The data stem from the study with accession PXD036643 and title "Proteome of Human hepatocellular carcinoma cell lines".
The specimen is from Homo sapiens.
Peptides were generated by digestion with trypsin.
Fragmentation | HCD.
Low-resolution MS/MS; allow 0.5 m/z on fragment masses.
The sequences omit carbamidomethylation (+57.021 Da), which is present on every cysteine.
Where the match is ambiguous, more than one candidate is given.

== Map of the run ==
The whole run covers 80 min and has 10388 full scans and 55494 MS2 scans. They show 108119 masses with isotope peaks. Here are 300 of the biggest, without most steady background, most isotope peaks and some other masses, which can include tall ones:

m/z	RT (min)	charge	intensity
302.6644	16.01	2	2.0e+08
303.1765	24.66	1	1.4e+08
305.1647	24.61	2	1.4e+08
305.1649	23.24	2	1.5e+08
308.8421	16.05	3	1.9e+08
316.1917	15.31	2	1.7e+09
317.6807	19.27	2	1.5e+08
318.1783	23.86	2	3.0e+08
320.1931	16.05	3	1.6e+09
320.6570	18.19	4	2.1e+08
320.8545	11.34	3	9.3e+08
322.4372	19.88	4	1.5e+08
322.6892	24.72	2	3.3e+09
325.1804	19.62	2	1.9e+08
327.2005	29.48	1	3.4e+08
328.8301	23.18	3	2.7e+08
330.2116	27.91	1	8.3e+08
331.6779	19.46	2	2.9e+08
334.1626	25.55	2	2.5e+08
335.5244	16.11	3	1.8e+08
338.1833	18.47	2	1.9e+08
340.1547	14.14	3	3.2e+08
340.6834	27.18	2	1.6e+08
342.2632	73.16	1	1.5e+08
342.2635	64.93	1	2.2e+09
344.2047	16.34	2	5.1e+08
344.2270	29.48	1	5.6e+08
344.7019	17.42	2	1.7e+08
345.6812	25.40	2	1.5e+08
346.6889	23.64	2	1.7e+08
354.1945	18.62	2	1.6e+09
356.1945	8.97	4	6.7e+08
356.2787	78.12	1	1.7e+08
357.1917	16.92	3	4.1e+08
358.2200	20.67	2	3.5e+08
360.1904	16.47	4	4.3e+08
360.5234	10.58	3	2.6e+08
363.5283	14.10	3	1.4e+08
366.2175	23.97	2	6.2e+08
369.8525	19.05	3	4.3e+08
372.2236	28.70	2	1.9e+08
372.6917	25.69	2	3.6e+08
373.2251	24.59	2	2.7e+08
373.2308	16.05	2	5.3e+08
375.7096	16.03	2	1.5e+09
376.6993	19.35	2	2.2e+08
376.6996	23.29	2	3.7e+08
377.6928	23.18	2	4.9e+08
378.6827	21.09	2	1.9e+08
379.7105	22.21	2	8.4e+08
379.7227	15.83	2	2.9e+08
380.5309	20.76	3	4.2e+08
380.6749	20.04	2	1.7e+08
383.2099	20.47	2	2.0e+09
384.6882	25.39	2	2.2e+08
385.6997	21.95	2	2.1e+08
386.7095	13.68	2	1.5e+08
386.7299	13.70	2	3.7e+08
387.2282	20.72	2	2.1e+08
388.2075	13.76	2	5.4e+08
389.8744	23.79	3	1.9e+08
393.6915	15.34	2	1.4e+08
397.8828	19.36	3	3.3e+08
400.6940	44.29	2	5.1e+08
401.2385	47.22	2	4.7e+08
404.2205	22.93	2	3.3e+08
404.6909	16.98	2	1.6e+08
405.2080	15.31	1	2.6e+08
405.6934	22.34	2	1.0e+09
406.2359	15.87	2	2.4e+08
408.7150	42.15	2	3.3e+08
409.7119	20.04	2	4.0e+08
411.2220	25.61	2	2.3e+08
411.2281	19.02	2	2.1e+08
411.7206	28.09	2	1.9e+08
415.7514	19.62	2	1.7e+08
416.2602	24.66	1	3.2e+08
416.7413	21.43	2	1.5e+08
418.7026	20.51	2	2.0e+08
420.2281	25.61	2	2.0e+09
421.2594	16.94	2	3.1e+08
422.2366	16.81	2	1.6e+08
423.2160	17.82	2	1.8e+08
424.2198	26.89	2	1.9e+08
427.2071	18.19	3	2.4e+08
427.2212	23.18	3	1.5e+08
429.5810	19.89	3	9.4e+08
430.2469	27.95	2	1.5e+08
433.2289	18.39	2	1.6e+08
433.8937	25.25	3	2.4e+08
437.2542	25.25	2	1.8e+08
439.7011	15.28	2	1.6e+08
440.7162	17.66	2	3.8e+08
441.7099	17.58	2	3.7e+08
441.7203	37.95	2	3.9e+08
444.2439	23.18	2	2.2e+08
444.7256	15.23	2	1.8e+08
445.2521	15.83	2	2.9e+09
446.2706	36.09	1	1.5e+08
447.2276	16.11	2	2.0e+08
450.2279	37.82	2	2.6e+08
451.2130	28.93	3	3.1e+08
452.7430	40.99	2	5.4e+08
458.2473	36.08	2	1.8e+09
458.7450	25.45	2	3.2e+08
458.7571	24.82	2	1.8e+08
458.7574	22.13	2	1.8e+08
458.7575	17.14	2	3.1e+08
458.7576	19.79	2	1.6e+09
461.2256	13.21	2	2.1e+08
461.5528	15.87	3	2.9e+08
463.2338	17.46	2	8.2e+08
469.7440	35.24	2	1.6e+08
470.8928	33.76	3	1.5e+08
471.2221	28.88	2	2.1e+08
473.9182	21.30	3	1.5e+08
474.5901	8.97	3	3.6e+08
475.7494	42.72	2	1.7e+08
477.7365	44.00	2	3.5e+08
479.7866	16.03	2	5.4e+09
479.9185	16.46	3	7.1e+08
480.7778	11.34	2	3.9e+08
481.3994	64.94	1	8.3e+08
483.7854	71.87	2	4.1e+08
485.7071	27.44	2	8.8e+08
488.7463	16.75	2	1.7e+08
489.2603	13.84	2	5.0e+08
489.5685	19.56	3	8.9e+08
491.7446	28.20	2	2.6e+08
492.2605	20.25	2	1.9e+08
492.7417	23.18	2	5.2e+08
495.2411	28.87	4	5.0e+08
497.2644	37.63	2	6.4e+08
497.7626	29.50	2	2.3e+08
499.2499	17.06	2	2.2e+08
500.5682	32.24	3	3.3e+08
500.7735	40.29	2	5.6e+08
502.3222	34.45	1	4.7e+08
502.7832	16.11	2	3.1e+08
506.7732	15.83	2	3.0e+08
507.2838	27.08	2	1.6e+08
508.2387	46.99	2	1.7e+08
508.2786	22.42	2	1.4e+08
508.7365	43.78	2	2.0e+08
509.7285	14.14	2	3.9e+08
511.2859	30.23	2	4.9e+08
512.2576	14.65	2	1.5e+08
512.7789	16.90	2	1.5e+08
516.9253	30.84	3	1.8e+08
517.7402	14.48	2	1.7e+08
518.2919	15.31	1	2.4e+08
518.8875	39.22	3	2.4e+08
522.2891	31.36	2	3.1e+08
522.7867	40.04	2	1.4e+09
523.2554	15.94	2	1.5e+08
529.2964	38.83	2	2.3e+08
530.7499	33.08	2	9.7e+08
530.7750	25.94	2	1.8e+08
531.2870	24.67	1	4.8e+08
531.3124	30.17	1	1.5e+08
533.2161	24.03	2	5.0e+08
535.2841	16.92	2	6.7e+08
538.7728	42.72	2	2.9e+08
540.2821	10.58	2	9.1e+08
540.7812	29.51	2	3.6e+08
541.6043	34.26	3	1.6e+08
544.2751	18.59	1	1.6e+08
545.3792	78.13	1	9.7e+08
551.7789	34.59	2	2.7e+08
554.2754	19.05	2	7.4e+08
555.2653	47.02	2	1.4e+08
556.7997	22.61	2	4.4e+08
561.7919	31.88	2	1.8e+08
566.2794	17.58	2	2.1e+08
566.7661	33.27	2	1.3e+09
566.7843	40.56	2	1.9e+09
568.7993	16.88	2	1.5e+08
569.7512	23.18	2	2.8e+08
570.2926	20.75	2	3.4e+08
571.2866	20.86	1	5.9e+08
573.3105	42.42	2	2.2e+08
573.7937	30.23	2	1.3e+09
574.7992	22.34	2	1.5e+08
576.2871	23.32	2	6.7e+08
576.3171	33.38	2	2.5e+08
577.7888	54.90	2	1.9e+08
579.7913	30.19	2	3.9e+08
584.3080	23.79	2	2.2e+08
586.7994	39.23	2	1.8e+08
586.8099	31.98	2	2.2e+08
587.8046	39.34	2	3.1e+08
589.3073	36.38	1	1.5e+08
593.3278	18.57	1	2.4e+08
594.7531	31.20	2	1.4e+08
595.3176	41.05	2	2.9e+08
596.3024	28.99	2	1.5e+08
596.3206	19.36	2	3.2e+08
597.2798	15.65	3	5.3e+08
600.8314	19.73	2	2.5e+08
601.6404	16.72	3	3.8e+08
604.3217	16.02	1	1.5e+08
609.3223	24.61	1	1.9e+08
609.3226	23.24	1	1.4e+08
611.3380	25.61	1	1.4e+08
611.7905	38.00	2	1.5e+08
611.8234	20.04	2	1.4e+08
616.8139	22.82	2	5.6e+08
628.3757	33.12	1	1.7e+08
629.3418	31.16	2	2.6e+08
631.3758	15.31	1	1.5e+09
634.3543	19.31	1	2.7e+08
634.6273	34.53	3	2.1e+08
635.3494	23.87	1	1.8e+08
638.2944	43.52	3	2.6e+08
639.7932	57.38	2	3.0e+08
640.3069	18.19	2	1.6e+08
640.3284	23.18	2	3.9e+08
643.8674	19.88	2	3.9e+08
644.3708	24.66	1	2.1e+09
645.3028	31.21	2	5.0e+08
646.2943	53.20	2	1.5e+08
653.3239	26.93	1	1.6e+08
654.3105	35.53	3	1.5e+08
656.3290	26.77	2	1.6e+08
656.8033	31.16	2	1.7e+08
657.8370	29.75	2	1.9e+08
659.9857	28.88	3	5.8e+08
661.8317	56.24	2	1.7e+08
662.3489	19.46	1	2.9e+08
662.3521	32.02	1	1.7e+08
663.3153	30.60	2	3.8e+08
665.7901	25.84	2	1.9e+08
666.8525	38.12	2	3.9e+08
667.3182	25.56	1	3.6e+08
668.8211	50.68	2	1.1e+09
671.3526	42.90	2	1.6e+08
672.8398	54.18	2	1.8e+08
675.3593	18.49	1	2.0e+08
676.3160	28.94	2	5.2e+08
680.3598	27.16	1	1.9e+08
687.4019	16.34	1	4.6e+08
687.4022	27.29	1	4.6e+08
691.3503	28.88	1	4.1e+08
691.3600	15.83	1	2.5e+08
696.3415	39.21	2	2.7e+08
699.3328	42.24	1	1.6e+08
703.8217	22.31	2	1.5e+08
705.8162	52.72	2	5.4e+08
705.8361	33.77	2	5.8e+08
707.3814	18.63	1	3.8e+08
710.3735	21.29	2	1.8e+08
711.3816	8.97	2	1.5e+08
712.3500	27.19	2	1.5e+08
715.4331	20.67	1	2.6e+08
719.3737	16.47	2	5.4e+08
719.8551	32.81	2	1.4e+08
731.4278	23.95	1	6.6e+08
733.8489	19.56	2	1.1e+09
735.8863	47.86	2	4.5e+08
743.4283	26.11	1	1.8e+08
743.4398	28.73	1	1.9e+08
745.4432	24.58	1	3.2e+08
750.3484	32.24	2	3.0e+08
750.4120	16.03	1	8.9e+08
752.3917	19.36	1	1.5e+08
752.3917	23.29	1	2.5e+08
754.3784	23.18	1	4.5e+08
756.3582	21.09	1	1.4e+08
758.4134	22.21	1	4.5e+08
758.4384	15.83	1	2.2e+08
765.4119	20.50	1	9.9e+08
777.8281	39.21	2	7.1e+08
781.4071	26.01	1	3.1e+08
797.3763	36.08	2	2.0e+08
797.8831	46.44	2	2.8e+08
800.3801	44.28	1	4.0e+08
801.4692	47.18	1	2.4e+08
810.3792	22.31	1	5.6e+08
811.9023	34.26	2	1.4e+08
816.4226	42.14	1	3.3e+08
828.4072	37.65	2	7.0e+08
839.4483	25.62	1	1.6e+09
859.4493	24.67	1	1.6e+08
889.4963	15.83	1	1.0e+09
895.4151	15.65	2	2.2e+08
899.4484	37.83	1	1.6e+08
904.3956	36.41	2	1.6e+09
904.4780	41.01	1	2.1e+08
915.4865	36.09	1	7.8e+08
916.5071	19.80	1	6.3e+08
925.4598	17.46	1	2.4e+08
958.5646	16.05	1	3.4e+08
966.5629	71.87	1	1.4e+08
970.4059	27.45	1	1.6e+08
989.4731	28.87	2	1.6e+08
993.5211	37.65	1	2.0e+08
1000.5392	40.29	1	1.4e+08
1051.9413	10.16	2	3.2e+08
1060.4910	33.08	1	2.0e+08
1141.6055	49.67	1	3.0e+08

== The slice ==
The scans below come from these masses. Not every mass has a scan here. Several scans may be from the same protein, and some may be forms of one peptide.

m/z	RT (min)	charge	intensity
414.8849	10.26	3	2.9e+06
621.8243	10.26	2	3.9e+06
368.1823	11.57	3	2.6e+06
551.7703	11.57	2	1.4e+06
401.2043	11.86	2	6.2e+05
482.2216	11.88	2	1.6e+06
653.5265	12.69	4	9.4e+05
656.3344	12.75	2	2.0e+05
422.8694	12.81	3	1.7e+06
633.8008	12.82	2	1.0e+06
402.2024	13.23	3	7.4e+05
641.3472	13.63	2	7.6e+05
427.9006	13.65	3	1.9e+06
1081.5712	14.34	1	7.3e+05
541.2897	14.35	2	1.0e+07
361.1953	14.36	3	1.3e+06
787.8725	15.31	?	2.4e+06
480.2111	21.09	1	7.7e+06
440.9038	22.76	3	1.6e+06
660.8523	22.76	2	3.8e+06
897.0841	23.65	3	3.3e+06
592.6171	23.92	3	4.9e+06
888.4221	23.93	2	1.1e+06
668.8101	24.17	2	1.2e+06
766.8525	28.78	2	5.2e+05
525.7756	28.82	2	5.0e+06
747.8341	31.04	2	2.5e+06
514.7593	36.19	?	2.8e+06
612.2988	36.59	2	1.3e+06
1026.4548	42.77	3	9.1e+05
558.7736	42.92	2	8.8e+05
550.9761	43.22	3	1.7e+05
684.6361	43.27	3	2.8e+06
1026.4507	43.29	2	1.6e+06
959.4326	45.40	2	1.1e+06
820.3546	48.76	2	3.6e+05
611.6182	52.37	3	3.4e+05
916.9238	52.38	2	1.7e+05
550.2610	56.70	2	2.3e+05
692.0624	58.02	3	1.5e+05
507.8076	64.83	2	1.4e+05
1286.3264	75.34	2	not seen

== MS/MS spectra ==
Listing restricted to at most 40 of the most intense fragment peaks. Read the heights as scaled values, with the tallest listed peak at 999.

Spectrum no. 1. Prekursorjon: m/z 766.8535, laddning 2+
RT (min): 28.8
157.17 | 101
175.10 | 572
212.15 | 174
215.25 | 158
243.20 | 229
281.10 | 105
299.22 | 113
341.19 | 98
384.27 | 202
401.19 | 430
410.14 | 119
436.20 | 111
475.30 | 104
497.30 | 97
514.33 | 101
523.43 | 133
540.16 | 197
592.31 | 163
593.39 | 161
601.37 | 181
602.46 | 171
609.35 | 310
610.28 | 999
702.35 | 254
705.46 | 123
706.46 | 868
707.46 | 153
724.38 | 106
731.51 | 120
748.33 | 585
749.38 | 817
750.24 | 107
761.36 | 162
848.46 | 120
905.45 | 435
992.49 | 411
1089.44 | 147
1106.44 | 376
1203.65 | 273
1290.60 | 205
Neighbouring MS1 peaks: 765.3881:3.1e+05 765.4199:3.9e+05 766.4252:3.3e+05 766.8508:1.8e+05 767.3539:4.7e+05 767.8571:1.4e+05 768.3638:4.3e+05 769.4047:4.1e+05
Candidate sequences: {"LESPNSGSCSLPER": 0.99}
From: Tectonin beta-propeller repeat-containing protein 2 (TECPR2, O15040)
Assignments:
* 157.17 = y1-H2O
* 175.10 = y1
* 215.25 = a2
* 243.20 = b2
* 384.27 = y3-NH3
* 401.19 = y3
* 514.33 = y4
* 601.37 = y5
* 610.28 = b6-H2O
* 761.36 = y6
* 848.46 = y7
* 905.45 = y8
* 992.49 = y9
* 1089.44 = y10-NH3
* 1106.44 = y10
* 1203.65 = y11
* 1290.60 = y12

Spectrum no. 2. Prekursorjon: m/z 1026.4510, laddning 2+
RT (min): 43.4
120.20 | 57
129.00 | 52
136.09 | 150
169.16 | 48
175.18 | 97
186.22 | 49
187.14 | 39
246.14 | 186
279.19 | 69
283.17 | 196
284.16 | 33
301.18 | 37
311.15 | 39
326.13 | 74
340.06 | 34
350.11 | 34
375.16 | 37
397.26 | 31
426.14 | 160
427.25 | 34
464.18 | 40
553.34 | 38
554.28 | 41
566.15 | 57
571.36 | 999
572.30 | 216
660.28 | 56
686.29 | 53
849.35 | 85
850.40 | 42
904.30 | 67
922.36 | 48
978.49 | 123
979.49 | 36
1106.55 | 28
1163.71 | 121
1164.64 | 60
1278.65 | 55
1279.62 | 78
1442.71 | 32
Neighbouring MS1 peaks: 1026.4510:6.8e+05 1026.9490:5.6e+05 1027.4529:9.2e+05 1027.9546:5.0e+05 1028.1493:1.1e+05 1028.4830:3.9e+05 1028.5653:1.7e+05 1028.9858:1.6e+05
Candidate sequences: {"FYDANYDGKEYDPVEAR": 0.99}
From: Microtubule-associated protein RP/EB family member 2 (MAPRE2, Q15555)
Assignments:
* 136.09 = imm(Y)
* 175.18 = y1
* 246.14 = y2
* 283.17 = a2
* 311.15 = b2
* 375.16 = y3
* 426.14 = b3
* 427.25 = b3+i
* 553.34 = y5-H2O
* 554.28 = y5-NH3
* 571.36 = y5
* 572.30 = y5+i
* 686.29 = y6
* 849.35 = y7
* 850.40 = y7+i
* 978.49 = y8
* 979.49 = y8+i
* 1106.55 = y9
* 1163.71 = y10
* 1164.64 = y10+i
* 1278.65 = y11

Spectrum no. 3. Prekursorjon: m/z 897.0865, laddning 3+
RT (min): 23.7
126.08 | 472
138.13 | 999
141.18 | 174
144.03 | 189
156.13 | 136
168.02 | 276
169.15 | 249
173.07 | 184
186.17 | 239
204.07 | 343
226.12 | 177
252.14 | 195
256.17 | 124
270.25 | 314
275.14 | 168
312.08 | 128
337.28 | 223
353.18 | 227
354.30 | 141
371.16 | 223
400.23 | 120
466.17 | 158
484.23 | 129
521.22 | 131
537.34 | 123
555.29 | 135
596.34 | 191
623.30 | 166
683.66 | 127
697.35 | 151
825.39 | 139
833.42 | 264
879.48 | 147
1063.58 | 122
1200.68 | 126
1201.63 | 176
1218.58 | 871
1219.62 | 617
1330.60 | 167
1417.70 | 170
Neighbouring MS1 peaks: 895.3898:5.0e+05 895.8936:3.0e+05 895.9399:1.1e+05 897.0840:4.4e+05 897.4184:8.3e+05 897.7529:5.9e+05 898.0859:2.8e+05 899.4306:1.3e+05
Candidate sequences: unidentified

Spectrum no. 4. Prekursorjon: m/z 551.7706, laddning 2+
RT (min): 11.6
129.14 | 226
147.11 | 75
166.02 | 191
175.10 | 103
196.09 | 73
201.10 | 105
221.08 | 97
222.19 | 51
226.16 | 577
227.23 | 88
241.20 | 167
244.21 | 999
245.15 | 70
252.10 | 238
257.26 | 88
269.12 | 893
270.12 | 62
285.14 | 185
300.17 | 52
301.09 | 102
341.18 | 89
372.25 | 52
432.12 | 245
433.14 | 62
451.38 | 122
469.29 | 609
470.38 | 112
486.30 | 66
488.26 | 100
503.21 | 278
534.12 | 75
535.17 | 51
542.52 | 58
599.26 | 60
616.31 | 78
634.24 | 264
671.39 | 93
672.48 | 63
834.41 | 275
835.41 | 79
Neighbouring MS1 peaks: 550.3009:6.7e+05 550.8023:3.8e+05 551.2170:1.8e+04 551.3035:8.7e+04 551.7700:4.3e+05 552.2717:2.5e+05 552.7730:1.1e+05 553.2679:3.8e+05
Candidate sequences: {"MHYSDPKPK": 0.99}
From: RNA-binding protein 10 (RBM10, P98175)
Assignments:
* 129.14 = y1-H2O
* 147.11 = y1
* 226.16 = y2-H2O
* 241.20 = a2
* 244.21 = y2
* 252.10 = b2-NH3
* 269.12 = b2
* 372.25 = y3
* 432.12 = b3
* 433.14 = b3+i
* 469.29 = y4
* 470.38 = y4+i
* 486.30 = y8(2+)
* 616.31 = b5-H2O
* 634.24 = b5
* 671.39 = y6
* 834.41 = y7
* 835.41 = y7+i

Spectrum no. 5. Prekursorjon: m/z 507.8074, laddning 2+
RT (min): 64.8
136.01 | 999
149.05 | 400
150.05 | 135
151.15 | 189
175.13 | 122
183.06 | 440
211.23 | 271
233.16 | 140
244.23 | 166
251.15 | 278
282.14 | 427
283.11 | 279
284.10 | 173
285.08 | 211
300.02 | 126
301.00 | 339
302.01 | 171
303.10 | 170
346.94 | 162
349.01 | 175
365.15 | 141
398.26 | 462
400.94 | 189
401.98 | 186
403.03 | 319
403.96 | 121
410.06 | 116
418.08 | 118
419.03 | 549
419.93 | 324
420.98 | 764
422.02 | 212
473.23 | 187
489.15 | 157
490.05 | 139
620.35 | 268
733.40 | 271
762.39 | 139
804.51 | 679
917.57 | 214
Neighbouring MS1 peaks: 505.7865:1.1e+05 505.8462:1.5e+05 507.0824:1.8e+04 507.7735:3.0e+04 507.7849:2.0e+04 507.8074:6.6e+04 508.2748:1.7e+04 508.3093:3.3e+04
Candidate sequences: {"PLALFALNR": 0.99}
From: Xaa-Pro dipeptidase (PEPD, P12955)
Assignments:
* 175.13 = y1
* 183.06 = a2
* 211.23 = b2
* 282.14 = b3
* 403.03 = y7(2+)
* 473.23 = y4
* 620.35 = y5
* 733.40 = y6
* 804.51 = y7
* 917.57 = y8

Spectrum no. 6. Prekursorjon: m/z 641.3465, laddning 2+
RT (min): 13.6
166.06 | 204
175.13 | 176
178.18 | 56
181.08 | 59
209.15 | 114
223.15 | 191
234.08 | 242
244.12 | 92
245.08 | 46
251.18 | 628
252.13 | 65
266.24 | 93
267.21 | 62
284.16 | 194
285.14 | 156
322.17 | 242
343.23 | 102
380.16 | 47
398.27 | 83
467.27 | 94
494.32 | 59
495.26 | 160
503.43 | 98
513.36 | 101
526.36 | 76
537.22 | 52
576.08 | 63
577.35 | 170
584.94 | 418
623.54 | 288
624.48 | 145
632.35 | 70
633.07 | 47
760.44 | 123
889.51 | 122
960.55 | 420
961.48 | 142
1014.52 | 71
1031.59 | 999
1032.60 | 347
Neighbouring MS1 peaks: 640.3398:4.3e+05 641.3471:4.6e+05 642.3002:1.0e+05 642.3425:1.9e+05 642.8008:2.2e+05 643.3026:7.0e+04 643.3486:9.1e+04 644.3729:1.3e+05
Candidate sequences: {"LHAAEQESLKR": 0.99}
From: Alpha-1,3-mannosyl-glycoprotein 4-beta-N-acetylglucosaminyltransferase B (MGAT4B, Q9UQ53)
Assignments:
* 175.13 = y1
* 223.15 = a2
* 251.18 = b2
* 322.17 = b3
* 398.27 = y3-H2O
* 494.32 = a5
* 503.43 = y4
* 576.08 = y10-H2O(2+)
* 584.94 = y10(2+)
* 760.44 = y6
* 889.51 = y7
* 960.55 = y8
* 1014.52 = y9-NH3
* 1031.59 = y9
* 1032.60 = y9+i

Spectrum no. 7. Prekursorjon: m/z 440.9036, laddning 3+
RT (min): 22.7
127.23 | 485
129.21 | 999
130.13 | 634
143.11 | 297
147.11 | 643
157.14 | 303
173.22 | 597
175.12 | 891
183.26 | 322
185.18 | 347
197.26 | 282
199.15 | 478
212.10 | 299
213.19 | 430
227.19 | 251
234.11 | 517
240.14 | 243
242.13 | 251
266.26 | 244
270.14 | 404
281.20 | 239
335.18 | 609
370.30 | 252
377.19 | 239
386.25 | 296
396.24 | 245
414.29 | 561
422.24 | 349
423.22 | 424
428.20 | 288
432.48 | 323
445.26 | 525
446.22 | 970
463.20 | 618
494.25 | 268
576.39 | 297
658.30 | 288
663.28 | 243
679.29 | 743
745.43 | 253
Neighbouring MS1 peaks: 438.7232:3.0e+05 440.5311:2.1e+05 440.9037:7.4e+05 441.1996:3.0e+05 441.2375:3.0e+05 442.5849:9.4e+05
Candidate sequences: {"KTAIEDSIQTSK": 0.99}
From: Sterile alpha motif domain-containing protein 9 (SAMD9, Q5K651)
Assignments:
* 147.11 = y1
* 212.10 = b2-H2O
* 234.11 = y2
* 335.18 = y3
* 386.25 = a4
* 396.24 = b4-H2O
* 414.29 = b4
* 463.20 = y4
* 494.25 = b9(2+)
* 576.39 = y5
* 658.30 = b6
* 663.28 = y6
* 745.43 = b7

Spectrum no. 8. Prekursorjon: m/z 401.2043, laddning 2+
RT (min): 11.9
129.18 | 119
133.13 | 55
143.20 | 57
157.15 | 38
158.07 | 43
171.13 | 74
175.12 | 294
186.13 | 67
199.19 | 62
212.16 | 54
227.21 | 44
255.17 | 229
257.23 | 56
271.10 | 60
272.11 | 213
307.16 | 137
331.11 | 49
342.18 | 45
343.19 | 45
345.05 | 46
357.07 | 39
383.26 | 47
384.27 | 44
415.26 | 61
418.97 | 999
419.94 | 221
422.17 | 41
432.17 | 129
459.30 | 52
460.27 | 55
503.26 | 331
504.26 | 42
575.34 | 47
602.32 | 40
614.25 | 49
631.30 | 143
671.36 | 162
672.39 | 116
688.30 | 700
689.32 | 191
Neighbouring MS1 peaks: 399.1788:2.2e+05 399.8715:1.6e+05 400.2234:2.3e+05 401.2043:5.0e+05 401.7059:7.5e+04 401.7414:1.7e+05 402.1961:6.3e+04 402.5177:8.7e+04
Candidate sequences: {"LGQACPR": 0.99}
From: Neuron navigator 3 (NAV3, Q8IVL0)
Assignments:
* 143.20 = a2
* 157.15 = y1-H2O
* 158.07 = y1-NH3
* 171.13 = b2
* 175.12 = y1
* 255.17 = y2-NH3
* 271.10 = a3
* 272.11 = y2
* 342.18 = a4
* 415.26 = y3-NH3
* 432.17 = y3
* 503.26 = y4
* 504.26 = y4+i
* 614.25 = y5-NH3
* 631.30 = y5
* 671.36 = y6-NH3
* 688.30 = y6
* 689.32 = y6+i

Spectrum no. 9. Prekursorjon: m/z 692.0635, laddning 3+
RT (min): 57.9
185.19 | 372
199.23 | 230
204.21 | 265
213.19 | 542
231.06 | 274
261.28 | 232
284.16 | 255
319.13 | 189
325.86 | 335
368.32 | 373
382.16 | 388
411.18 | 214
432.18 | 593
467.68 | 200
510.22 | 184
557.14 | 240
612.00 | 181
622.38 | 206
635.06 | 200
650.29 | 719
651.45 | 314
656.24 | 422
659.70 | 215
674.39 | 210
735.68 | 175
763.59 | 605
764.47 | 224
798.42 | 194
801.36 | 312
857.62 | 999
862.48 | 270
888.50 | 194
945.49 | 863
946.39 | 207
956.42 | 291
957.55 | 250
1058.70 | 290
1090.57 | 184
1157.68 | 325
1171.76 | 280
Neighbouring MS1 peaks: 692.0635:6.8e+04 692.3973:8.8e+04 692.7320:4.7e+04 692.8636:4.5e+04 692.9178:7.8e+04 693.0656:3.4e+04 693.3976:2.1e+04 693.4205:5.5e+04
Candidate sequences: {"GRLPLLLVANAGTAAVGHTDK": 0.90}
From: Pyridoxal-dependent decarboxylase domain-containing protein 1 (PDXDC1, Q6P996) (or a close relative)
Assignments:
* 325.86 = b6(2+)
* 382.16 = b7(2+)
* 557.14 = y5
* 622.38 = a6
* 650.29 = b6
* 651.45 = b6+i
* 656.24 = y6
* 674.39 = b14(2+)
* 798.42 = y8
* 862.48 = b8
* 956.42 = y10

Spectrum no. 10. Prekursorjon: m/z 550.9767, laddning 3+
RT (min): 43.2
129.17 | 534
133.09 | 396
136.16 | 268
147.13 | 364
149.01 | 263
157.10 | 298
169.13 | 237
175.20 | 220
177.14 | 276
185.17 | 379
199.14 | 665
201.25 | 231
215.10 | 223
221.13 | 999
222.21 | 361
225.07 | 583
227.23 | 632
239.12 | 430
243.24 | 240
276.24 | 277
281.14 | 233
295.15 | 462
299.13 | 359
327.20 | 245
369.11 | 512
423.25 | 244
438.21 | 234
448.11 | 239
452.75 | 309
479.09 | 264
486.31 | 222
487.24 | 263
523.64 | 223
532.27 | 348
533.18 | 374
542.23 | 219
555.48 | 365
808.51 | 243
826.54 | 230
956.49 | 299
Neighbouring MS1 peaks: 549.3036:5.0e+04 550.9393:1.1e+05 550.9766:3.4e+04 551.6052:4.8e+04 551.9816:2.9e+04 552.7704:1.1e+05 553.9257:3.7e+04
Candidate sequences: {"LLLVANAGTAAVGHTDK": 0.40, "ILTISTVDFKKEEK": 0.15}
More than one sequence is compatible with the scan.
From: Pyridoxal-dependent decarboxylase domain-containing protein 1 (PDXDC1, Q6P996) (or a close relative), if the peptide is right
Assignments (best match):
* 129.17 = y1-H2O
* 147.13 = y1
* 199.14 = a2
* 227.23 = b2
* 438.21 = y14(3+)
* 479.09 = y10(2+)
* 956.49 = y10

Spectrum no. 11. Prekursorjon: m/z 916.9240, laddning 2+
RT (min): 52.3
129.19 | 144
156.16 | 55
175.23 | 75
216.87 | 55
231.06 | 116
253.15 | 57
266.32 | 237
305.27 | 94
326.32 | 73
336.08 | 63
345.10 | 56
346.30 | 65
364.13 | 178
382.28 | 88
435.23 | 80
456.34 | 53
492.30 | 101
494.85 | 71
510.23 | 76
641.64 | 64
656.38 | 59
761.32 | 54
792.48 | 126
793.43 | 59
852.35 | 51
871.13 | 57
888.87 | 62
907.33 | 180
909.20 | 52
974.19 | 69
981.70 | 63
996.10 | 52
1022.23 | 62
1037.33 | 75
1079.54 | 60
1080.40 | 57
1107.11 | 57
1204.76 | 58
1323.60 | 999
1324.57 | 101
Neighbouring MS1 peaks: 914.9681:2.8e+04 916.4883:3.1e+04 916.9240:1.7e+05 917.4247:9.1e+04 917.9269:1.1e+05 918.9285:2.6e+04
Candidate sequences: {"EDHKPFGDDEVELFR": 0.99}
From: Tetratricopeptide repeat protein 39A (TTC39A, Q5SRH9)
Assignments:
* 175.23 = y1
* 305.27 = y2-NH3
* 364.13 = b3-H2O
* 382.28 = b3
* 435.23 = y3
* 492.30 = b4-H2O
* 510.23 = b4
* 792.48 = y6
* 852.35 = y14(2+)
* 907.33 = y7
* 1079.54 = y9
* 1323.60 = y11
* 1324.57 = y11+i

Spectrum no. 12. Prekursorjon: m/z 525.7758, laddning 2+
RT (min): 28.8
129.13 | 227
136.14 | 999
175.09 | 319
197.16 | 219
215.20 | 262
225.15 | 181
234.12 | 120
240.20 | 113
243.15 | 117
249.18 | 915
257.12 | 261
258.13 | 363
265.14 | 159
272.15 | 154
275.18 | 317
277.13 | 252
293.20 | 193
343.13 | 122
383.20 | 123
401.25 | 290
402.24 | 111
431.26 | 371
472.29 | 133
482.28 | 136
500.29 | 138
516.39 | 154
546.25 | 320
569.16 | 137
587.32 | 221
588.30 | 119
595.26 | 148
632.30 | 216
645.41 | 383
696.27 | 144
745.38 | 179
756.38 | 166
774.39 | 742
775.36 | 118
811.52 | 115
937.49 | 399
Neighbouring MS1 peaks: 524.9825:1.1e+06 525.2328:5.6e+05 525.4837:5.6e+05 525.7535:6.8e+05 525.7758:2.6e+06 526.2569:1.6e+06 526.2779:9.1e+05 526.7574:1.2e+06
Candidate sequences: {"IYEVDGVQK": 0.99}
From: Kinesin-like protein KIF16B (KIF16B, Q96L93)
Assignments:
* 129.13 = y1-H2O
* 136.14 = imm(Y)
* 249.18 = a2
* 257.12 = y2-H2O
* 258.13 = y2-NH3
* 275.18 = y2
* 277.13 = b2
* 431.26 = y4
* 546.25 = y5
* 645.41 = y6
* 756.38 = y7-H2O
* 774.39 = y7
* 775.36 = y7+i
* 937.49 = y8

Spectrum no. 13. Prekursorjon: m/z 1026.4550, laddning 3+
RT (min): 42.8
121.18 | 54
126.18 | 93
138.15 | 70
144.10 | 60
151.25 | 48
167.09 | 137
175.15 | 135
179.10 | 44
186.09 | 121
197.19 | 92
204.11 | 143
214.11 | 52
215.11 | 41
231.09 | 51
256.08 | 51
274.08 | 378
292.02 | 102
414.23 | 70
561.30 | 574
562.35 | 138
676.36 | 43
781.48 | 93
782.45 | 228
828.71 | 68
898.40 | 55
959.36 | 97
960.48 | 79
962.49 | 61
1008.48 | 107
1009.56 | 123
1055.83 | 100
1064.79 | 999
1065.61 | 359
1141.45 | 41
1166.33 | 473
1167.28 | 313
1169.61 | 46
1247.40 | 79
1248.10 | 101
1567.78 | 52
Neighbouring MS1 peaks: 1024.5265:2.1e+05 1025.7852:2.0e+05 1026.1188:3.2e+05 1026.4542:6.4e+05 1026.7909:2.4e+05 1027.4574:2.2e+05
Candidate sequences: {"GM[+15.9949]AYGHIDSYGADDSEEEGAGPVERPPVR": 0.60}
From: E3 ubiquitin-protein ligase Praja-1 (PJA1, Q8NG27), if the peptide is right
Assignments:
* 175.15 = y1
* 186.09 = y3(2+)
* 256.08 = y2-H2O
* 274.08 = y2
* 1055.83 = b21-H2O(2+)
* 1064.79 = b21(2+)
* 1166.33 = y22(2+)

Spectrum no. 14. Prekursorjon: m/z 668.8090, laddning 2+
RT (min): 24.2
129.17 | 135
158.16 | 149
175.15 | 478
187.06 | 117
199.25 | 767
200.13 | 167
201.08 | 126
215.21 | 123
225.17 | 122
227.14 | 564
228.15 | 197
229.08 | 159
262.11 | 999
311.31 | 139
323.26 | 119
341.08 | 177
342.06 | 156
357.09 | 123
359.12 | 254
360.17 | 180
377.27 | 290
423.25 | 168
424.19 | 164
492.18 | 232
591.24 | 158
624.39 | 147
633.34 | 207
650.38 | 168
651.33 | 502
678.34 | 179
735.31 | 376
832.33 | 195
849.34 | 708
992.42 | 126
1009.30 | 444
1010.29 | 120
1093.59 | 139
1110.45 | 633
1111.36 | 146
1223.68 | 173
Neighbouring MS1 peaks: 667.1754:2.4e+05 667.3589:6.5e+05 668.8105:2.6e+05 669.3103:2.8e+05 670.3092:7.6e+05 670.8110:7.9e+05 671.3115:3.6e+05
Candidate sequences: {"ILTCNGSVDDSR": 0.99}
From: Muskelin (MKLN1, Q9UL63)
Assignments:
* 158.16 = y1-NH3
* 175.15 = y1
* 199.25 = a2
* 227.14 = b2
* 262.11 = y2
* 359.12 = y3-H2O or y7-H2O(2+)
* 377.27 = y3
* 492.18 = y4
* 591.24 = y5
* 678.34 = y6
* 735.31 = y7
* 832.33 = y8-NH3
* 849.34 = y8
* 992.42 = y9-NH3
* 1009.30 = y9
* 1010.29 = y9+i
* 1110.45 = y10
* 1111.36 = y10+i
* 1223.68 = y11

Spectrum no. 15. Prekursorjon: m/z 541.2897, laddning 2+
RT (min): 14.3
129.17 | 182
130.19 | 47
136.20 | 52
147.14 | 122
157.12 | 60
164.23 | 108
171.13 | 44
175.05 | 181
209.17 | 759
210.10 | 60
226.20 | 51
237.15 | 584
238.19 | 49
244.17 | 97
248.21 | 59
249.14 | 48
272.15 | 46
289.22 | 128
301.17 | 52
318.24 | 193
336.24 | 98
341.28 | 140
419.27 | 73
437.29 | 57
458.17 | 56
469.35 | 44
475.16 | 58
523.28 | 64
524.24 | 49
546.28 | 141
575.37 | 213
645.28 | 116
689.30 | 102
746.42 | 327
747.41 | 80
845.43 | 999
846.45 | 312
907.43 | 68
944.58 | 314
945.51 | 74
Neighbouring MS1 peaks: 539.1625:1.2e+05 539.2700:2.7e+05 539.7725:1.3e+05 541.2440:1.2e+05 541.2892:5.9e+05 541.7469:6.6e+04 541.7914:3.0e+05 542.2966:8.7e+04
Candidate sequences: {"HVVTVAGENR": 0.99}
From: Transcription elongation factor SPT6 (SUPT6H, Q7KZ85)
Assignments:
* 157.12 = y1-H2O
* 175.05 = y1
* 209.17 = a2
* 237.15 = b2
* 272.15 = y2-NH3
* 289.22 = y2
* 318.24 = b3-H2O
* 336.24 = b3
* 419.27 = b4-H2O
* 437.29 = b4
* 458.17 = y4-NH3
* 475.16 = y4
* 546.28 = y5
* 645.28 = y6
* 746.42 = y7
* 747.41 = y7+i
* 845.43 = y8
* 846.45 = y8+i
* 907.43 = b9
* 944.58 = y9
* 945.51 = y9+i

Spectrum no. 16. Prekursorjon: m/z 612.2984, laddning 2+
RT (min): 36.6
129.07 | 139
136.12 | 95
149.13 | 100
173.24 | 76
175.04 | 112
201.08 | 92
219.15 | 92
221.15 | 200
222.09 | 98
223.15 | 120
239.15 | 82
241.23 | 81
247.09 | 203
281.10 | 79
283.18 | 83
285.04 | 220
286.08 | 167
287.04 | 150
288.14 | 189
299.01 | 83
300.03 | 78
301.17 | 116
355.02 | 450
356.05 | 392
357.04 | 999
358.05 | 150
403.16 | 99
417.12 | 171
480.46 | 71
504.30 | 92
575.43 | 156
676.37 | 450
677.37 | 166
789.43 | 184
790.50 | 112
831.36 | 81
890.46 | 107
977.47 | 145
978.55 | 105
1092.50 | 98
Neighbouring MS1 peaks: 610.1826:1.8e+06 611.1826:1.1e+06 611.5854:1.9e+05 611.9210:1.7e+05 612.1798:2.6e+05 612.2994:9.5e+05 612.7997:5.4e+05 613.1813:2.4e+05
Candidate sequences: {"MDSTLTASEIR": 0.99}
From: Alanine--tRNA ligase, cytoplasmic (AARS1, P49588)
Assignments:
* 175.04 = y1
* 219.15 = a2
* 247.09 = b2
* 288.14 = y2
* 417.12 = b4-H2O or y3
* 480.46 = y9-H2O(2+)
* 504.30 = y4
* 575.43 = y5
* 676.37 = y6
* 677.37 = y6+i
* 789.43 = y7
* 790.50 = y7+i
* 890.46 = y8
* 977.47 = y9
* 978.55 = y9+i
* 1092.50 = y10

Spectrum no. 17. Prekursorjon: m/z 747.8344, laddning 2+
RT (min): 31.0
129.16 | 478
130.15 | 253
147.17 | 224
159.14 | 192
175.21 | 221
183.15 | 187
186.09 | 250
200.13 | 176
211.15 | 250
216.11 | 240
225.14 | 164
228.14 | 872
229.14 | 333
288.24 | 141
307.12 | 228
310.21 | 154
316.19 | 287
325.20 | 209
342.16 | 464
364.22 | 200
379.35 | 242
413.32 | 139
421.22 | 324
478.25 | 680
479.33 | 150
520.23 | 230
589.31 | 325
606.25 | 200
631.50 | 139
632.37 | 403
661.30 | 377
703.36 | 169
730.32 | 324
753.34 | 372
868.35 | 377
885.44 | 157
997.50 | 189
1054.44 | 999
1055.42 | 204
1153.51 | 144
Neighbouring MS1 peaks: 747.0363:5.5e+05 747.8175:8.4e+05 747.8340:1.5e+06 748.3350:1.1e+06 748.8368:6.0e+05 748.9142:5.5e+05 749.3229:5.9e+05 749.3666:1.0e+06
Candidate sequences: {"LNNVGEDFQGGGCK": 0.99}
From: Procollagen-lysine,2-oxoglutarate 5-dioxygenase 2 (PLOD2, O00469)
Assignments:
* 129.16 = y1-H2O
* 147.17 = y1
* 200.13 = a2
* 211.15 = b2-NH3
* 228.14 = b2
* 307.12 = y2
* 325.20 = b3-NH3
* 342.16 = b3
* 364.22 = y3
* 413.32 = a4
* 421.22 = y4
* 478.25 = y5
* 479.33 = y5+i
* 606.25 = y6
* 753.34 = y7
* 868.35 = y8
* 997.50 = y9
* 1054.44 = y10
* 1055.42 = y10+i
* 1153.51 = y11

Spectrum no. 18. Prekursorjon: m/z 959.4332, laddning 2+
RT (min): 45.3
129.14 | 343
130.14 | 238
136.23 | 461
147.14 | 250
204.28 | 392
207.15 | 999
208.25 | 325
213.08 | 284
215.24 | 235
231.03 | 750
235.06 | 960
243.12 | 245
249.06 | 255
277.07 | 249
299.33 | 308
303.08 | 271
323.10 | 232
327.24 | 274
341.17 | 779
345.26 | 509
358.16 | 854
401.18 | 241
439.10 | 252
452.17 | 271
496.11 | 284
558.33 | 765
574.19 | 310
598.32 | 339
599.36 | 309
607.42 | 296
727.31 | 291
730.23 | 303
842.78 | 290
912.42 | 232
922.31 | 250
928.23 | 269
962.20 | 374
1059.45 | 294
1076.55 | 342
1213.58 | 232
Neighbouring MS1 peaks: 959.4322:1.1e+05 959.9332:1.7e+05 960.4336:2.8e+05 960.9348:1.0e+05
Candidate sequences: unidentified

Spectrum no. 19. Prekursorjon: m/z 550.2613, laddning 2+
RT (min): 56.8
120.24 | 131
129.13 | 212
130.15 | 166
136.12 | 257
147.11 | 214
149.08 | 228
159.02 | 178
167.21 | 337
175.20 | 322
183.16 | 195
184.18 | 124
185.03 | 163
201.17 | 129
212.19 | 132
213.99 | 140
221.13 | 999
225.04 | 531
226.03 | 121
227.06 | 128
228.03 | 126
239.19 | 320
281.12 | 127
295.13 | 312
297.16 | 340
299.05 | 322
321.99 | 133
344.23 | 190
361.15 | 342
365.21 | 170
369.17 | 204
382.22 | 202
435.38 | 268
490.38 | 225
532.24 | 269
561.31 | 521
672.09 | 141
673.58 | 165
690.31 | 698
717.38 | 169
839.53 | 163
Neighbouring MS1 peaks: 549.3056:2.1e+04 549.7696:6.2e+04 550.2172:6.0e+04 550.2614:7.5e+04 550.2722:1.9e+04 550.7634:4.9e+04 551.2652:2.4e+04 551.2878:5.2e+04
Candidate sequences: {"[-17.0265]-QNALEAEWR": 0.99}
From: Utrophin (UTRN, P46939)
Assignments:
* 159.02 = imm(W)
* 175.20 = y1
* 281.12 = y4(2+)
* 297.16 = b3
* 344.23 = y2-NH3
* 361.15 = y2
* 382.22 = a4
* 490.38 = y3
* 561.31 = y4
* 690.31 = y5

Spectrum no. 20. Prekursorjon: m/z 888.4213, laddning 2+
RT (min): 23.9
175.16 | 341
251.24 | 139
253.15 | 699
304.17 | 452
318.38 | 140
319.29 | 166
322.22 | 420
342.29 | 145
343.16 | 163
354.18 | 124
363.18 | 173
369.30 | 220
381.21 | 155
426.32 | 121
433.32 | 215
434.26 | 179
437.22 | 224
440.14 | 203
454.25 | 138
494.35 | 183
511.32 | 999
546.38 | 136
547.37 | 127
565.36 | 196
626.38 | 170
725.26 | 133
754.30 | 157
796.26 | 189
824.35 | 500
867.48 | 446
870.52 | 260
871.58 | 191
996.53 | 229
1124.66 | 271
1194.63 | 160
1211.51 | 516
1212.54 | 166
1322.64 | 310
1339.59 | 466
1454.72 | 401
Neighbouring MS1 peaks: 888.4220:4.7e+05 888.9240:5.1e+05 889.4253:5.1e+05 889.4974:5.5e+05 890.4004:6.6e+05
Candidate sequences: {"ALHDQSQELQDAAGHR": 0.99}
From: HAUS augmin-like complex subunit 5 (HAUS5, O94927)
Assignments:
* 175.16 = y1
* 304.17 = b3-H2O
* 322.22 = b3
* 369.30 = y3
* 437.22 = b4
* 440.14 = y4
* 494.35 = y5-NH3
* 511.32 = y5
* 565.36 = b5
* 626.38 = y6
* 754.30 = y7
* 796.26 = y14(2+)
* 867.48 = y8
* 996.53 = y9
* 1124.66 = y10
* 1194.63 = y11-NH3
* 1211.51 = y11
* 1212.54 = y11+i
* 1322.64 = y12-NH3
* 1339.59 = y12
* 1454.72 = y13

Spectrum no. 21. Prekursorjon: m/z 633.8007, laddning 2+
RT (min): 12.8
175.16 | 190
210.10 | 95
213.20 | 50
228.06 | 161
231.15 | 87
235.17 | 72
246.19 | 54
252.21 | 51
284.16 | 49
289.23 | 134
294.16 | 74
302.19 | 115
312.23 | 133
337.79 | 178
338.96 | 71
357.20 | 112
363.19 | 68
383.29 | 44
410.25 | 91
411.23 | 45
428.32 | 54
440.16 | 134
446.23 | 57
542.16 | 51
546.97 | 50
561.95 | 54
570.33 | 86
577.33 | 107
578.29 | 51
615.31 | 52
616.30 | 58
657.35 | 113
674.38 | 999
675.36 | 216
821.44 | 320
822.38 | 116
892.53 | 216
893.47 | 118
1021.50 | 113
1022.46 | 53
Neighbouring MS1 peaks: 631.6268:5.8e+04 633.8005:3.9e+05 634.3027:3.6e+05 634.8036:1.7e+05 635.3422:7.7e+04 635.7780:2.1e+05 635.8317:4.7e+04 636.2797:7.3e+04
Candidate sequences: {"GSTEAFPHQHR": 0.99}
From: Paired amphipathic helix protein Sin3a (SIN3A, Q96ST3)
Assignments:
* 175.16 = y1
* 228.06 = b3-H2O
* 246.19 = b3
* 294.16 = y2-H2O
* 312.23 = y2
* 337.79 = y5(2+)
* 357.20 = b4-H2O
* 428.32 = b5-H2O
* 440.16 = y3
* 446.23 = b5
* 546.97 = b10(2+)
* 561.95 = y9(2+)
* 577.33 = y4
* 578.29 = y4+i
* 657.35 = y5-NH3
* 674.38 = y5
* 675.36 = y5+i
* 821.44 = y6
* 822.38 = y6+i
* 892.53 = y7
* 893.47 = y7+i
* 1021.50 = y8
* 1022.46 = y8+i

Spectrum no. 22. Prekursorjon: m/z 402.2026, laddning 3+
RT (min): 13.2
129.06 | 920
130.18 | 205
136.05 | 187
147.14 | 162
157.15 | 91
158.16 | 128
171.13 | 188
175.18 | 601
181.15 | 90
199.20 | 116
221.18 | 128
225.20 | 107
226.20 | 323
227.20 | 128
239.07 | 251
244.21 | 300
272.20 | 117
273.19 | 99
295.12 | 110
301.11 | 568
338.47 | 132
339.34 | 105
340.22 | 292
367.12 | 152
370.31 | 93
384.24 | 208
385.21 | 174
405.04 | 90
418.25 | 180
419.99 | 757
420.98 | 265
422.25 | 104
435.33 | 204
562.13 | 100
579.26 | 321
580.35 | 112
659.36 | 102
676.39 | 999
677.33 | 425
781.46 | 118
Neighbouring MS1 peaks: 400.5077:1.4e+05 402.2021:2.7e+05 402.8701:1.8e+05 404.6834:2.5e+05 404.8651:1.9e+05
Candidate sequences: {"PTSDKPGSPYR": 0.99}
From: Long-chain-fatty-acid--CoA ligase 4 (ACSL4, O60488)
Assignments:
* 136.05 = imm(Y)
* 157.15 = y1-H2O
* 158.16 = y1-NH3
* 171.13 = a2
* 175.18 = y1
* 181.15 = b2-H2O
* 199.20 = b2
* 418.25 = y3-NH3
* 435.33 = y3
* 579.26 = y5
* 580.35 = y5+i
* 659.36 = y6-NH3
* 676.39 = y6
* 677.33 = y6+i

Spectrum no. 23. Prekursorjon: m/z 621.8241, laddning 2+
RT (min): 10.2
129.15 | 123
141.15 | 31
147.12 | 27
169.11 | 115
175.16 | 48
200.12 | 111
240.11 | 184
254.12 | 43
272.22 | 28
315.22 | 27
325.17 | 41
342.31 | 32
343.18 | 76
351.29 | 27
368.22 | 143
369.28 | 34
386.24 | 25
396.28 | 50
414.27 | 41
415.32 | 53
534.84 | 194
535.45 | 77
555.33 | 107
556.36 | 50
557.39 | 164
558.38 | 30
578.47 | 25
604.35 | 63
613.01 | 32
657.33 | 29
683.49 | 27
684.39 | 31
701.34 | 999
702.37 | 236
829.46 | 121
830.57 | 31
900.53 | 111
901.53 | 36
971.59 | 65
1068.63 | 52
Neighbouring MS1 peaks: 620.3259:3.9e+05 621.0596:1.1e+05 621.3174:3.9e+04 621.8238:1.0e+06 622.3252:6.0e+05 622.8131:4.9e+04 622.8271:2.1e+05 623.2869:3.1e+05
Candidate sequences: {"SSPAAKPGSTPSR": 0.99}
From: Microtubule-associated protein RP/EB family member 2 (MAPRE2, Q15555)
Assignments:
* 147.12 = a2
* 254.12 = b3-H2O
* 272.22 = b3
* 315.22 = a4
* 325.17 = b4-H2O
* 343.18 = b4
* 351.29 = y7(2+)
* 386.24 = a5
* 396.28 = b5-H2O
* 414.27 = b5
* 415.32 = y8(2+)
* 534.84 = y11(2+) or b12(2+)
* 578.47 = y12(2+)
* 604.35 = y6
* 613.01 = prec-H2O(2+)
* 683.49 = y7-H2O
* 684.39 = y7-NH3
* 701.34 = y7
* 702.37 = y7+i
* 829.46 = y8
* 830.57 = y8+i
* 900.53 = y9
* 901.53 = y9+i
* 971.59 = y10

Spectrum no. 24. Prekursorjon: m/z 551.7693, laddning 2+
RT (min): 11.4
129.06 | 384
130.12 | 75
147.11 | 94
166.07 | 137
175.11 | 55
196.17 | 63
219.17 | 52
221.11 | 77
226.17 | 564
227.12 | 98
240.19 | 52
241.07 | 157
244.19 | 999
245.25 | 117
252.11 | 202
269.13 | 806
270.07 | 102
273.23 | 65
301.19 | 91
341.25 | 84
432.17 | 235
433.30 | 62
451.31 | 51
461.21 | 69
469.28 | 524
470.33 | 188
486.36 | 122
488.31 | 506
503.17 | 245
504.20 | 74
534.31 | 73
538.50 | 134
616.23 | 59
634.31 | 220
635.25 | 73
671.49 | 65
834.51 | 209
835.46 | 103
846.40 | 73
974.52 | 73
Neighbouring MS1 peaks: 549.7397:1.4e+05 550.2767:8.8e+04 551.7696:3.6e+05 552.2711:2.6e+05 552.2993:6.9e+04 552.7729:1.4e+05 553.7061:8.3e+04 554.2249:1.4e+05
The same precursor as scan 4 and at about the same time. Recurring here: that scan's b3, b5, y1, y2, y4, y6, y7 and y8(2+).
Candidate sequences: {"MHYSDPKPK": 0.99}
From: RNA-binding protein 10 (RBM10, P98175)
Assignments:
* 129.06 = y1-H2O
* 147.11 = y1
* 226.17 = y2-H2O
* 241.07 = a2
* 244.19 = y2
* 252.11 = b2-NH3
* 269.13 = b2
* 432.17 = b3
* 433.30 = b3+i
* 451.31 = y4-H2O
* 469.28 = y4
* 470.33 = y4+i
* 486.36 = y8(2+)
* 616.23 = b5-H2O
* 634.31 = b5
* 635.25 = b5+i
* 671.49 = y6
* 834.51 = y7
* 835.46 = y7+i

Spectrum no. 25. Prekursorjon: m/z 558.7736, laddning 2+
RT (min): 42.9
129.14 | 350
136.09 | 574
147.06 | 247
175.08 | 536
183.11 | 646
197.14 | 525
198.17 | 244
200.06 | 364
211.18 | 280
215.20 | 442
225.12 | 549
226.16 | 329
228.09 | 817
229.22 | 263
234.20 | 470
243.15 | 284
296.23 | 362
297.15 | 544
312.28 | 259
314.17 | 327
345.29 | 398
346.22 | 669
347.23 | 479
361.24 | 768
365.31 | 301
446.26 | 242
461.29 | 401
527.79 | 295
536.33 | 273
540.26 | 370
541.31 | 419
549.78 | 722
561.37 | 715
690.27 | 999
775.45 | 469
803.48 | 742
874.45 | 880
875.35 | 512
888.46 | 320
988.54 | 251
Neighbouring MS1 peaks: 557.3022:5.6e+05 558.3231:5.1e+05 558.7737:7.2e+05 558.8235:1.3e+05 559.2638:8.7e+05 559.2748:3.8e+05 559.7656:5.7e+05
Relative to scan 19, this peptide measures about 17.02 Da heavier. The peaks in common include scan 19's y1, y2, y4 and y5. Moved by the same mass: scan 19's b3 to 314.17.
Candidate sequences: {"QNALEAEWR": 0.99}
From: Utrophin (UTRN, P46939)
Assignments:
* 175.08 = y1
* 215.20 = a2
* 225.12 = b2-H2O
* 243.15 = b2
* 296.23 = b3-H2O
* 297.15 = b3-NH3
* 314.17 = b3
* 361.24 = y2
* 549.78 = prec-H2O(2+)
* 561.37 = y4
* 690.27 = y5
* 803.48 = y6
* 874.45 = y7
* 875.35 = y7+i
* 988.54 = y8

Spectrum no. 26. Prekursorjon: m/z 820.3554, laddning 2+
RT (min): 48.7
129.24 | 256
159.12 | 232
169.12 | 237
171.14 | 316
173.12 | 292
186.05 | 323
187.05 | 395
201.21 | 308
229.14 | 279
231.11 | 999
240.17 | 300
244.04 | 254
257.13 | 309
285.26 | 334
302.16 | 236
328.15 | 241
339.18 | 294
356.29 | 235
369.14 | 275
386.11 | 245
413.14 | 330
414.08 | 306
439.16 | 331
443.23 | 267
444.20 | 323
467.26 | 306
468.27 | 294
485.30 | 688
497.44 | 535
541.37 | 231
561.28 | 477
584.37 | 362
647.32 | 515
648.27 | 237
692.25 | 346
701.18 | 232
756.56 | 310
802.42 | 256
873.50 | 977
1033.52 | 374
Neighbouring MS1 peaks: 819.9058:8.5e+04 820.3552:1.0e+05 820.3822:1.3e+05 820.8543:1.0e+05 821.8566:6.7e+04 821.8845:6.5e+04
Candidate sequences: {"EGVSSFCPEGEQWK": 0.90}
From: Tectonin beta-propeller repeat-containing protein 2 (TECPR2, O15040)
Assignments:
* 129.24 = y1-H2O
* 169.12 = b2-H2O
* 187.05 = b2
* 443.23 = y3-H2O
* 647.32 = y5
* 648.27 = y5+i
* 873.50 = y7
* 1033.52 = y8

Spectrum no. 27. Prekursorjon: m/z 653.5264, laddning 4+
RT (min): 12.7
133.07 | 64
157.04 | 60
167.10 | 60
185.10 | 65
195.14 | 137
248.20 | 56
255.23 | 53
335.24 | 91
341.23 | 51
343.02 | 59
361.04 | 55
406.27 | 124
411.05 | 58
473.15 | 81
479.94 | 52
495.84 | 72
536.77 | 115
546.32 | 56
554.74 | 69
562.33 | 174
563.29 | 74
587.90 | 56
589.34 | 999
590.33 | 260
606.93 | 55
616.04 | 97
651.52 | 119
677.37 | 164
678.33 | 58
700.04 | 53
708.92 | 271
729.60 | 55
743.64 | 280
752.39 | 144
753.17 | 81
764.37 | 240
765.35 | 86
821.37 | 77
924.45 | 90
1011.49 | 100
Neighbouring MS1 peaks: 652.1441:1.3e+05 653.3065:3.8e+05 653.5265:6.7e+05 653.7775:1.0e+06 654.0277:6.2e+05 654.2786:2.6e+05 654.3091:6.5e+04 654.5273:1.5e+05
Candidate sequences: unidentified

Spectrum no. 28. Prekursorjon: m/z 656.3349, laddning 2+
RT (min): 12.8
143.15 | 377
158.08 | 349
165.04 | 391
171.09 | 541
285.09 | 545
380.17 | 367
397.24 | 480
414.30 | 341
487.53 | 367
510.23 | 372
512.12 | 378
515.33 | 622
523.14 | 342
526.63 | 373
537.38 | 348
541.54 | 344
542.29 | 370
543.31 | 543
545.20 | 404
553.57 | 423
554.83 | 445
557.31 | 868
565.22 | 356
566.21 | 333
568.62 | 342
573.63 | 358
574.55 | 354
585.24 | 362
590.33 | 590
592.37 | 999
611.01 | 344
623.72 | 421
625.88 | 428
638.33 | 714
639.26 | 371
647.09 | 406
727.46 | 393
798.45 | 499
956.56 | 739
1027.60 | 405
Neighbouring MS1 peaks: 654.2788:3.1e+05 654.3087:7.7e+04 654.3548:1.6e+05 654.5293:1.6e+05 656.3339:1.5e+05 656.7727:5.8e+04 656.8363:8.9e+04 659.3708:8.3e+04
Compared with scan 9, the neutral mass is about 762.51 Da lighter. The peaks in common include that scan's y5, y8 and y10.
Candidate sequences: {"VANAGTAAVGHTDK": 0.75}
From: Pyridoxal-dependent decarboxylase domain-containing protein 1 (PDXDC1, Q6P996) (or a close relative), if the peptide is right
Assignments:
* 143.15 = a2
* 171.09 = b2
* 285.09 = b3
* 557.31 = y5
* 585.24 = b7
* 638.33 = b8-H2O or y6-H2O
* 647.09 = prec-H2O(2+)
* 727.46 = y7
* 798.45 = y8
* 956.56 = y10
* 1027.60 = y11

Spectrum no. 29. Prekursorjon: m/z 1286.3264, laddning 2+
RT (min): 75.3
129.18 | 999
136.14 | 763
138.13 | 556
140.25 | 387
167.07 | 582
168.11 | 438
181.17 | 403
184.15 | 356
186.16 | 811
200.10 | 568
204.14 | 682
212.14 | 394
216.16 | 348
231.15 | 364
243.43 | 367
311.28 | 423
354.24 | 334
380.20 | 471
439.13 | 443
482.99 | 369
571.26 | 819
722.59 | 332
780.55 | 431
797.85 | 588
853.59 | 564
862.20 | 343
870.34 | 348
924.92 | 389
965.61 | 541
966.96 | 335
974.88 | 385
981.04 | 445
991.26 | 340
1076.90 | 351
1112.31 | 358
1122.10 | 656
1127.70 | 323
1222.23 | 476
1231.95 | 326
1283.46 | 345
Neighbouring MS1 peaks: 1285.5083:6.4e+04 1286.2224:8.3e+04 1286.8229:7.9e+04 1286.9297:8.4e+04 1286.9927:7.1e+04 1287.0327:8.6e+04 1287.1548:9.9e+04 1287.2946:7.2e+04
Candidate sequences: no reliable match

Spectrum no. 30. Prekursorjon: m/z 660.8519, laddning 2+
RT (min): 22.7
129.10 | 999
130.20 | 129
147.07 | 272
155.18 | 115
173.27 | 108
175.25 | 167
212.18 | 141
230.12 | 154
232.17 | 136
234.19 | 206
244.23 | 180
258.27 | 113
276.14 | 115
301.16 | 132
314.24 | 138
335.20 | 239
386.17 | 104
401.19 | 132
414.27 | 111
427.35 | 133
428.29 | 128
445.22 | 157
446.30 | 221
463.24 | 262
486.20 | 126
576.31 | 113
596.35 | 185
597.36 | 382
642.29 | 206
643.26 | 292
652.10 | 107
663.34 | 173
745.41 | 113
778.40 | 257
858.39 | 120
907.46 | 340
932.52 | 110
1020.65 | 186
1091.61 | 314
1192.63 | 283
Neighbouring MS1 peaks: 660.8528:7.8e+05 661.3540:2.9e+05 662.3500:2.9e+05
The same neutral mass as scan 7, in a different charge state and at about the same time. Shared peaks include scan 7's b4, b7, y1, y2, y3, y4, y5 and y6.
Candidate sequences: {"KTAIEDSIQTSK": 0.99}
From: Sterile alpha motif domain-containing protein 9 (SAMD9, Q5K651)
Assignments:
* 129.10 = y1-H2O
* 147.07 = y1
* 212.18 = b2-H2O
* 230.12 = b2
* 234.19 = y2
* 301.16 = b3
* 335.20 = y3
* 414.27 = b4
* 445.22 = y4-H2O or y8-H2O(2+)
* 446.30 = y4-NH3
* 463.24 = y4
* 576.31 = y5
* 652.10 = prec-H2O(2+)
* 663.34 = y6
* 745.41 = b7
* 778.40 = y7
* 858.39 = b8
* 907.46 = y8
* 1020.65 = y9
* 1091.61 = y10
* 1192.63 = y11

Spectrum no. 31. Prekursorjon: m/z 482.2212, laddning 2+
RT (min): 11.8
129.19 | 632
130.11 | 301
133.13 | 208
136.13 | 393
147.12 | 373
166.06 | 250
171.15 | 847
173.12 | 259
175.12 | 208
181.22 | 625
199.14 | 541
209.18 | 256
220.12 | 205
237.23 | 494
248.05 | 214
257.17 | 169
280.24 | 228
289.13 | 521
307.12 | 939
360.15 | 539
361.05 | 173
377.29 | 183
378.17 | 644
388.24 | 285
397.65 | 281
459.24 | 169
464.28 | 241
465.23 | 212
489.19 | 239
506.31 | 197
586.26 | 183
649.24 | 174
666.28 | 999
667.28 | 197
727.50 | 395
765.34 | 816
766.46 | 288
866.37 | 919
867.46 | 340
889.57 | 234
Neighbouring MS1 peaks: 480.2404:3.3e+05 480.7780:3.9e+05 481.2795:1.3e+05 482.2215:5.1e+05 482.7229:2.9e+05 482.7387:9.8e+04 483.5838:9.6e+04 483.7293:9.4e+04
Candidate sequences: {"PTVCQACK": 0.99}
From: Serine/threonine-protein kinase D2 (PRKD2, Q9BZL6)
Assignments:
* 129.19 = y1-H2O
* 147.12 = y1
* 171.15 = a2
* 199.14 = b2
* 280.24 = b3-H2O
* 289.13 = y2-H2O
* 307.12 = y2
* 360.15 = y3-H2O
* 361.05 = y3-H2O+i
* 378.17 = y3
* 489.19 = y4-NH3
* 506.31 = y4
* 586.26 = b5
* 649.24 = y5-NH3
* 666.28 = y5
* 667.28 = y5+i
* 765.34 = y6
* 766.46 = y6+i
* 866.37 = y7
* 867.46 = y7+i

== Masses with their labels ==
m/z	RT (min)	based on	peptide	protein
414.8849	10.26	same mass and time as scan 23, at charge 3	SSPAAKPGSTPSR	MAPRE2
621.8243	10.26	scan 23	SSPAAKPGSTPSR	MAPRE2
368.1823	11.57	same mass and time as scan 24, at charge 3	MHYSDPKPK	RBM10
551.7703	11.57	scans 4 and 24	MHYSDPKPK	RBM10
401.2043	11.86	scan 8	LGQACPR	NAV3
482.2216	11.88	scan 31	PTVCQACK	PRKD2
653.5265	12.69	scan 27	unlabelled	-
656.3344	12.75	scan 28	VANAGTAAVGHTDK (uncertain)	PDXDC1 (or a close relative), if the peptide is right
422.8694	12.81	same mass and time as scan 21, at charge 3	GSTEAFPHQHR	SIN3A
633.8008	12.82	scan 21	GSTEAFPHQHR	SIN3A
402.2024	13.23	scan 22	PTSDKPGSPYR	ACSL4
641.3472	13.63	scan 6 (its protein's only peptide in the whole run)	LHAAEQESLKR	MGAT4B (rests on one peptide)
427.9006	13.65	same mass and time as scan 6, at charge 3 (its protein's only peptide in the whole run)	LHAAEQESLKR	MGAT4B (rests on one peptide)
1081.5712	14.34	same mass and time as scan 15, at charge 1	HVVTVAGENR	SUPT6H
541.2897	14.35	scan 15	HVVTVAGENR	SUPT6H
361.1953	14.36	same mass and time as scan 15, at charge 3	HVVTVAGENR	SUPT6H
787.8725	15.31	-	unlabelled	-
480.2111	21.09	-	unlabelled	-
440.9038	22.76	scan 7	KTAIEDSIQTSK	SAMD9
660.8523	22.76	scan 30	KTAIEDSIQTSK	SAMD9
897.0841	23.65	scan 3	unlabelled	-
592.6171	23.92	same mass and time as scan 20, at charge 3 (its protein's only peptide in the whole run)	ALHDQSQELQDAAGHR	HAUS5 (rests on one peptide)
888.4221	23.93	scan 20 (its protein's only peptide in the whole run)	ALHDQSQELQDAAGHR	HAUS5 (rests on one peptide)
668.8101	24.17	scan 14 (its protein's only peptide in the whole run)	ILTCNGSVDDSR	MKLN1 (rests on one peptide)
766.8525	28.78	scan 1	LESPNSGSCSLPER	TECPR2
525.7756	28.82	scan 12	IYEVDGVQK	KIF16B
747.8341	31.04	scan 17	LNNVGEDFQGGGCK	PLOD2
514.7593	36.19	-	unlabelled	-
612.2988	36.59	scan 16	MDSTLTASEIR	AARS1
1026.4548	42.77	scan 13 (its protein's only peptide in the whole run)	GM[+15.9949]AYGHIDSYGADDSEEEGAGPVERPPVR (uncertain)	PJA1, if the peptide is right (rests on one peptide)
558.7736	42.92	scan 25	QNALEAEWR	UTRN
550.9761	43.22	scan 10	LLLVANAGTAAVGHTDK (only a guess)	PDXDC1 (or a close relative), if the peptide is right
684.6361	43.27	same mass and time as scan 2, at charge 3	FYDANYDGKEYDPVEAR	MAPRE2
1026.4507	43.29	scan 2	FYDANYDGKEYDPVEAR	MAPRE2
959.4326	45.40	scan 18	unlabelled	-
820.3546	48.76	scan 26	EGVSSFCPEGEQWK	TECPR2
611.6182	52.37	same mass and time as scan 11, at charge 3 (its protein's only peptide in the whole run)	EDHKPFGDDEVELFR	TTC39A (rests on one peptide)
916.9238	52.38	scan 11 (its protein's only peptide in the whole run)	EDHKPFGDDEVELFR	TTC39A (rests on one peptide)
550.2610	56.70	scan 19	[-17.0265]-QNALEAEWR	UTRN
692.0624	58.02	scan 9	GRLPLLLVANAGTAAVGHTDK	PDXDC1 (or a close relative)
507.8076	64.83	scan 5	PLALFALNR	PEPD
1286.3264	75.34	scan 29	unlabelled	-

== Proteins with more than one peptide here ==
- Scans 1 and 26: 2 peptides of Tectonin beta-propeller repeat-containing protein 2 (TECPR2, O15040). These scans cover residues 274-287 and 960-973 of its 1411 residues.
- Scans 2 and 23: 2 peptides of Microtubule-associated protein RP/EB family member 2 (MAPRE2, Q15555). These scans cover residues 157-173 and 208-220 of its 327 residues.